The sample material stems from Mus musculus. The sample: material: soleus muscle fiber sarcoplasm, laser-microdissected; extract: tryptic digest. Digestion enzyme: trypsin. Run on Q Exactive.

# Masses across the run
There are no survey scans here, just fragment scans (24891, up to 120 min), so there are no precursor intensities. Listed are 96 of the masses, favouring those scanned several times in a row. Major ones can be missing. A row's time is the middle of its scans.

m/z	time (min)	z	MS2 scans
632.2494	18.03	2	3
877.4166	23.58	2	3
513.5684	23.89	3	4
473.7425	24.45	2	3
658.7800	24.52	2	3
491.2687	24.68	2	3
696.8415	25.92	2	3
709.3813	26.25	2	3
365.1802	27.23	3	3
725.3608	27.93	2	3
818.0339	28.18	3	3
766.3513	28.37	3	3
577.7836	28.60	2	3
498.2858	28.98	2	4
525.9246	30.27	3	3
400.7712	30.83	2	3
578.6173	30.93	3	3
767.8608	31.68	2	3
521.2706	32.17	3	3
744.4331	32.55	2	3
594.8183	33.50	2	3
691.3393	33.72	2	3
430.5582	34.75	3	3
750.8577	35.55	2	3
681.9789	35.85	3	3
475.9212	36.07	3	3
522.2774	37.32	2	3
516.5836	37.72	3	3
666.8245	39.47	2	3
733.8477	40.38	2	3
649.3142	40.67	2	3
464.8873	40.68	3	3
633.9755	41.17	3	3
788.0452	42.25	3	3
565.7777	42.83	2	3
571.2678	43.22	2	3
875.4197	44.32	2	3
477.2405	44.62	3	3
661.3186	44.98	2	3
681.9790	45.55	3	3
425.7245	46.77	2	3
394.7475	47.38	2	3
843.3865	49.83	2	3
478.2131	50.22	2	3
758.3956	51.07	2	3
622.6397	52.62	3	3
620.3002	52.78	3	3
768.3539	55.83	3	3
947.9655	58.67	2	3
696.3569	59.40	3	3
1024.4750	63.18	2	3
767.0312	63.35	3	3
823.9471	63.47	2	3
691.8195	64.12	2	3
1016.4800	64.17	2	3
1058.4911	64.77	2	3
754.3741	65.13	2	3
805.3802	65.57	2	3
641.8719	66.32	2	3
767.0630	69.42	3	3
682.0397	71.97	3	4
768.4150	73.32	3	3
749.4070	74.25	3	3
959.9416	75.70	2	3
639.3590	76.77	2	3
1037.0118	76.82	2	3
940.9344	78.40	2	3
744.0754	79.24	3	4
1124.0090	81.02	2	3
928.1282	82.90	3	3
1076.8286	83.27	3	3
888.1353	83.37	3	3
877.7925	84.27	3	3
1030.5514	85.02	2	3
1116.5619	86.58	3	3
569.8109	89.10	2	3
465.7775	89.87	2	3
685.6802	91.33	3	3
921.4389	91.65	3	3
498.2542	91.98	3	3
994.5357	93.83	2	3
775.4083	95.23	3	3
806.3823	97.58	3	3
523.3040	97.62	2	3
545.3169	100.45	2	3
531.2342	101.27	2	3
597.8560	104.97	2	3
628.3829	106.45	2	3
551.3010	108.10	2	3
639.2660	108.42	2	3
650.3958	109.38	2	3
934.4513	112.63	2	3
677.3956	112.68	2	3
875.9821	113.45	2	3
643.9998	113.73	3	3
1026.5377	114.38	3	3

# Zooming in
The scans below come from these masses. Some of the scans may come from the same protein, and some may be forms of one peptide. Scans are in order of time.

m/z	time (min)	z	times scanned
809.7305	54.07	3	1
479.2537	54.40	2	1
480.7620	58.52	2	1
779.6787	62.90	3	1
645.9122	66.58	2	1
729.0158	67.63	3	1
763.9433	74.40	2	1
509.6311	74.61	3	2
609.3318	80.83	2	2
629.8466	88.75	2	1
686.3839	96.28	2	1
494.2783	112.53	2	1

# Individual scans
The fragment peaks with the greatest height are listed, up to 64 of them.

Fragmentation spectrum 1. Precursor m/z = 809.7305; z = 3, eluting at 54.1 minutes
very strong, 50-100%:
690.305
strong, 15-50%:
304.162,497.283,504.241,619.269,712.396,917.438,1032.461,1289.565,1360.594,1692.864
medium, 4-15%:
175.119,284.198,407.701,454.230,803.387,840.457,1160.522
Ranking: {"KNDLQLQVQAEQDNLADAEER": "99%"}
Explained peaks:
* 175.119 = y1
* 304.162 = y2
* 454.230 = b4-NH3
* 504.241 = y4
* 619.269 = y5
* 690.305 = y6
* 712.396 = b6
* 803.387 = y7
* 840.457 = b7
* 917.438 = y8
* 1032.461 = y9
* 1160.522 = y10
* 1289.565 = y11
* 1360.594 = y12

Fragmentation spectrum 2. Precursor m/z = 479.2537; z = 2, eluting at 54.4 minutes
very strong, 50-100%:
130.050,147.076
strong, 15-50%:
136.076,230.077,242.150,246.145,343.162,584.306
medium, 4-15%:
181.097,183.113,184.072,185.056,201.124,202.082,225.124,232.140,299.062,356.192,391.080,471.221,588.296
Ranking: {"NDLQLQVQ": "99%"}
Explained peaks:
* 130.050 = y1-NH3
* 147.076 = y1
* 202.082 = a2
* 230.077 = b2
* 242.150 = int(LQ)
* 246.145 = y2
* 343.162 = b3
* 356.192 = y3-H2O
* 471.221 = b4
* 584.306 = b5

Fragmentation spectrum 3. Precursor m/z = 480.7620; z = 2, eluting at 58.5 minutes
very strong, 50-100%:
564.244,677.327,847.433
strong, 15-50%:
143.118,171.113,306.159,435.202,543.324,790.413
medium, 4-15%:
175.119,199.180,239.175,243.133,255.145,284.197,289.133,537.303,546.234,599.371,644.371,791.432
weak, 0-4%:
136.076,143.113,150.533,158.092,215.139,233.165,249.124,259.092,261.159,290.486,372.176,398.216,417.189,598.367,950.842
Ranking: {"LGLLEEMR": "99%"}
Explained peaks:
* 143.118 = a2
* 158.092 = y1-NH3
* 171.113 = b2
* 175.119 = y1
* 215.139 = int(LE-CO)
* 243.133 = int(LE)
* 259.092 = int(EE)
* 284.197 = b3
* 289.133 = y2-NH3
* 306.159 = y2
* 372.176 = int(LEE)
* 417.189 = y3-H2O
* 435.202 = y3
* 546.234 = y4-H2O
* 564.244 = y4
* 677.327 = y5
* 790.413 = y6
* 847.433 = y7

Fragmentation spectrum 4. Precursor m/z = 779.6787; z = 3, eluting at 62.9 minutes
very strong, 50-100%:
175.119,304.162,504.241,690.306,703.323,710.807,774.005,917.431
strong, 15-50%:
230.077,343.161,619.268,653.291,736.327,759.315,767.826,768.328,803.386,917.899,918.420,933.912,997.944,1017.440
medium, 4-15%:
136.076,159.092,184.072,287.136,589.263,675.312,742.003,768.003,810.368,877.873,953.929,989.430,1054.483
Relative to scan 1, the neutral mass is about 90.16 Da lighter. Recurring here: scan 1's y1, y2, y4, y5, y6, y7 and y8.
Ranking: {"NDLQLQVQAEQDNLADAEER, carrying a calcium ion in place of two protons (+37.947 Da) at an undetermined site": "90%"}
Explained peaks:
* 175.119 = y1
* 230.077 = b2
* 287.136 = y2-NH3
* 304.162 = y2
* 343.161 = b3
* 504.241 = y4
* 619.268 = y5
* 690.306 = y6
* 703.323 = y18 3+
* 774.005 = precursor-NH3 3+
* 803.386 = y7
* 917.431 = y8
* 933.912 = y16 2+
* 989.430 = y17-NH3 2+
* 997.944 = y17 2+
* 1054.483 = y18 2+

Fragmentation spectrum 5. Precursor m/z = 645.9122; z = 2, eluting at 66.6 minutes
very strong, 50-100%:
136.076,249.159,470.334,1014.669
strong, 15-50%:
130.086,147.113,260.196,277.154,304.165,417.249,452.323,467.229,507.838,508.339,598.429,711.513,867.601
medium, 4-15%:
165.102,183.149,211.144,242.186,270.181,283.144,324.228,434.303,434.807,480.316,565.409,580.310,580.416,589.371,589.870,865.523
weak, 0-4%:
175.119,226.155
Ranking: {"LYFK[Formyl]IKPLLK": "90%"}
Explained peaks:
* 130.086 = y1-NH3
* 136.076 = Y immonium
* 147.113 = y1
* 183.149 = int(PL-CO)
* 211.144 = int(PL)
* 226.155 = int(KP)
* 242.186 = y2-H2O
* 249.159 = a2
* 260.196 = y2
* 270.181 = int(K[Formyl]I)
* 277.154 = b2
* 304.165 = int(FK[Formyl])
* 324.228 = int(PLL)
* 417.249 = int(FK[Formyl]I)
* 434.303 = y7 2+
* 434.807 = y7 2+ 13C
* 452.323 = y4-H2O
* 467.229 = int(YFK[Formyl])
* 470.334 = y4
* 507.838 = y8 2+
* 580.310 = b4
* 589.371 = y9 2+
* 598.429 = y5
* 711.513 = y6
* 867.601 = y7
* 1014.669 = y8

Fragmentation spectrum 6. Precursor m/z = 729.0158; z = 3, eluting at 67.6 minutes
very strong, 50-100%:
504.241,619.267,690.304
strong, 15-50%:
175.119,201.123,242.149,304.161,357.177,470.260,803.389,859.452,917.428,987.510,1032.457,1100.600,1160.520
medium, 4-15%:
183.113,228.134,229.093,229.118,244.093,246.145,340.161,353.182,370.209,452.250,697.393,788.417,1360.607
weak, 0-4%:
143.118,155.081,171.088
Against scan 1, this peptide measures about 242.14 Da lighter. Shared peaks include scan 1's y4, y5, y6, y7, y8, y9, y10 and y12. Shifted by that mass: scan 1's b6 to 470.260 (b4 here).
Ranking: {"DLQLQVQAEQDNLADAEER": "99%"}
Explained peaks:
* 175.119 = y1
* 201.123 = a2
* 228.134 = int(QV)
* 229.118 = b2
* 242.149 = int(LQ)
* 244.093 = int(QD)
* 304.161 = y2
* 357.177 = b3
* 370.209 = int(QLQ)
* 452.250 = b4-H2O
* 470.260 = b4
* 504.241 = y4
* 619.267 = y5
* 690.304 = y6
* 697.393 = b6
* 803.389 = y7
* 917.428 = y8
* 1032.457 = y9
* 1160.520 = y10
* 1360.607 = y12

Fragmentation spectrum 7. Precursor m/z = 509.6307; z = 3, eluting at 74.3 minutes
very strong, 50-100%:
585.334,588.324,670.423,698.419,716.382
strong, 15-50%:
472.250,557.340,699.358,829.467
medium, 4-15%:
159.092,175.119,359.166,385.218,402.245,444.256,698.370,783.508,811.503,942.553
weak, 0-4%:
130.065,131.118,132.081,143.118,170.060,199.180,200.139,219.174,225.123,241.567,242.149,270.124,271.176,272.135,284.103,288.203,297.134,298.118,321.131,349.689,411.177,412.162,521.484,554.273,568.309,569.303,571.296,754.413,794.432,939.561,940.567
Ranking: {"RDSLLIIQWNIR": "99%"}
Explained peaks:
* 159.092 = W immonium
* 175.119 = y1
* 242.149 = int(IQ)
* 271.176 = y2-NH3
* 272.135 = b2
* 288.203 = y2
* 359.166 = b3
* 385.218 = y3-NH3
* 402.245 = y3
* 444.256 = a4
* 472.250 = b4
* 557.340 = a5
* 568.309 = b5-NH3
* 571.296 = y4-NH3
* 585.334 = b5
* 588.324 = y4
* 670.423 = a6
* 698.419 = b6
* 699.358 = y5-NH3
* 716.382 = y5
* 783.508 = a7
* 811.503 = b7
* 829.467 = y6
* 939.561 = b8
* 942.553 = y7

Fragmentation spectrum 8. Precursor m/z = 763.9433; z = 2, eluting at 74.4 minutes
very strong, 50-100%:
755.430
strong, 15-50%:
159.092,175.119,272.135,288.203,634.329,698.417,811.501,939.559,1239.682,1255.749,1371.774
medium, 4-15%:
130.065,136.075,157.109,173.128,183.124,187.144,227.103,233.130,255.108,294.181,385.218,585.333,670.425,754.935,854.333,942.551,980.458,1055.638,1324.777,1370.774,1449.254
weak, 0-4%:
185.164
The same neutral mass as scan 7, at another charge and at about the same time. Shared peaks include scan 7's b2, b5, b6, b7, b8, y1, y2 and y7.
Ranking: {"RDSLLIIQWNIR": "99%"}
Explained peaks:
* 157.109 = y1-H2O
* 159.092 = W immonium
* 175.119 = y1
* 255.108 = b2-NH3
* 272.135 = b2
* 288.203 = y2
* 385.218 = y3-NH3
* 585.333 = b5
* 670.425 = a6
* 698.417 = b6
* 754.935 = precursor-H2O 2+
* 755.430 = precursor-NH3 2+
* 811.501 = b7
* 939.559 = b8
* 942.551 = y7
* 1055.638 = y8
* 1239.682 = b10
* 1255.749 = y10
* 1370.774 = y11
* 1371.774 = y11 13C

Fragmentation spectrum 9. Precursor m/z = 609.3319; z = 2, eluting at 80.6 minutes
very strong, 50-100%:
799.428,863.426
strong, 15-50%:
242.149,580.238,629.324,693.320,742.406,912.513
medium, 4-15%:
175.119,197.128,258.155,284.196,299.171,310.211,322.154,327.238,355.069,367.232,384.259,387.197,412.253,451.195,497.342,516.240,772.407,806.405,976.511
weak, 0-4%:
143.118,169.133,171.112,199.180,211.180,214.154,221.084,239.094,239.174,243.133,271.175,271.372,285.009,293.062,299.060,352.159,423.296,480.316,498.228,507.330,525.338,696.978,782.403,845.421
Ranking: {"AGLLGLLEEM[Oxidation]R": "99%"}
Explained peaks:
* 175.119 = y1
* 214.154 = a3
* 242.149 = b3
* 258.155 = y2-CH4SO
* 284.196 = int(GLL)
* 322.154 = y2
* 384.259 = a5
* 387.197 = y3-CH4SO
* 412.253 = b5
* 451.195 = y3
* 497.342 = a6
* 507.330 = b6-H2O
* 516.240 = y4-CH4SO
* 525.338 = b6
* 580.238 = y4
* 629.324 = y5-CH4SO
* 693.320 = y5
* 742.406 = y6-CH4SO
* 799.428 = y7-CH4SO
* 806.405 = y6
* 845.421 = y7-H2O
* 863.426 = y7
* 912.513 = y8-CH4SO
* 976.511 = y8

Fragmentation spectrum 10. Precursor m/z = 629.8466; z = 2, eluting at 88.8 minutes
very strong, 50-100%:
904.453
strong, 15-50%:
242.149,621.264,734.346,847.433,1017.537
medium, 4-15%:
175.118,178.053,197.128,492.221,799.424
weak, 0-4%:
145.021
Ranking: {"AGLLGLLEE[Carbamidomethyl]MR": "45%", "AGLLGLLEEM[Carbamidomethyl]R": "25%", "something else": "30%"}
Explained peaks for the first candidate:
* 175.118 = y1
* 242.149 = b3
* 492.221 = y3
* 621.264 = y4
* 734.346 = y5
* 847.433 = y6
* 904.453 = y7
* 1017.537 = y8

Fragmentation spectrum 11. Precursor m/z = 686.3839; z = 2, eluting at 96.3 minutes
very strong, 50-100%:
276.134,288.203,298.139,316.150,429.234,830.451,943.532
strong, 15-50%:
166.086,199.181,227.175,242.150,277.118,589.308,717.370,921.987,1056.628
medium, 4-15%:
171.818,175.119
Ranking: {"DSLLIIQWN[Deamidated]IR": "99%"}
Explained peaks:
* 175.119 = y1
* 199.181 = int(LL-CO)
* 227.175 = int(LL)
* 242.150 = int(IQ)
* 288.203 = y2
* 298.139 = b3-H2O
* 316.150 = b3
* 429.234 = b4
* 589.308 = y4
* 717.370 = y5
* 830.451 = y6
* 943.532 = y7
* 1056.628 = y8

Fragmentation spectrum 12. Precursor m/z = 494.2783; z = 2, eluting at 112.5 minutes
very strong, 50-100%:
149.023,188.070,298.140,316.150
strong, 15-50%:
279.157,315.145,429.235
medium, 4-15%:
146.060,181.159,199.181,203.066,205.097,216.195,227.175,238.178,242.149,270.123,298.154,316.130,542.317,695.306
Relative to scan 11, the neutral mass is about 384.21 Da lighter. The peaks in common include that scan's b3 and b4. Shifted by that mass: scan 11's y4 to 205.097 (y1 here).
Ranking: {"DSLLIIQW": "99%"}
Explained peaks:
* 203.066 = b2
* 205.097 = y1
* 298.140 = b3-H2O
* 315.145 = y2-H2O
* 316.130 = y2-NH3
* 316.150 = b3
* 429.235 = b4
* 542.317 = b5

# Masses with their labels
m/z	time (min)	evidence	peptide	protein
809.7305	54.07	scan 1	KNDLQLQVQAEQDNLADAEER	Myh7
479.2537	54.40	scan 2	NDLQLQVQ	Myh7 (or a close relative)
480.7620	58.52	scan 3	LGLLEEMR	Myh7 (or a close relative)
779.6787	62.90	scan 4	NDLQLQVQAEQDNLADAEER with a calcium ion in place of two protons (+37.947 Da) (unlocalised)	Myh7
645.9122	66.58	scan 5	LYFK[Formyl]IKPLLK	Myh7 (or a close relative)
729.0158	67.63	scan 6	DLQLQVQAEQDNLADAEER	Myh7
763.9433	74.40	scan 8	RDSLLIIQWNIR	Myh7
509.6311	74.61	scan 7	RDSLLIIQWNIR	Myh7
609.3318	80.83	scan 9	AGLLGLLEEM[Oxidation]R	Myh7 (or a close relative)
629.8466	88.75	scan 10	AGLLGLLEE[Carbamidomethyl]MR (only a guess)	Myh7 (or a close relative), if the peptide is right
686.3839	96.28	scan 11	DSLLIIQWN[Deamidated]IR	Myh7
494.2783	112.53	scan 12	DSLLIIQW	Myh7

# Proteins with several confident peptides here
- Scans 1, 2, 3, 4, 5, 6, 7, 8, 9, 11 and 12: 10 peptides of Myosin-7 (Myh7, Q91Z83). These scans cover residues 767-777, 808-819, 832-841 and 884-904 of its 1935 residues. 4 of the peptides could also come from a close relative. Scan 10 may belong here too.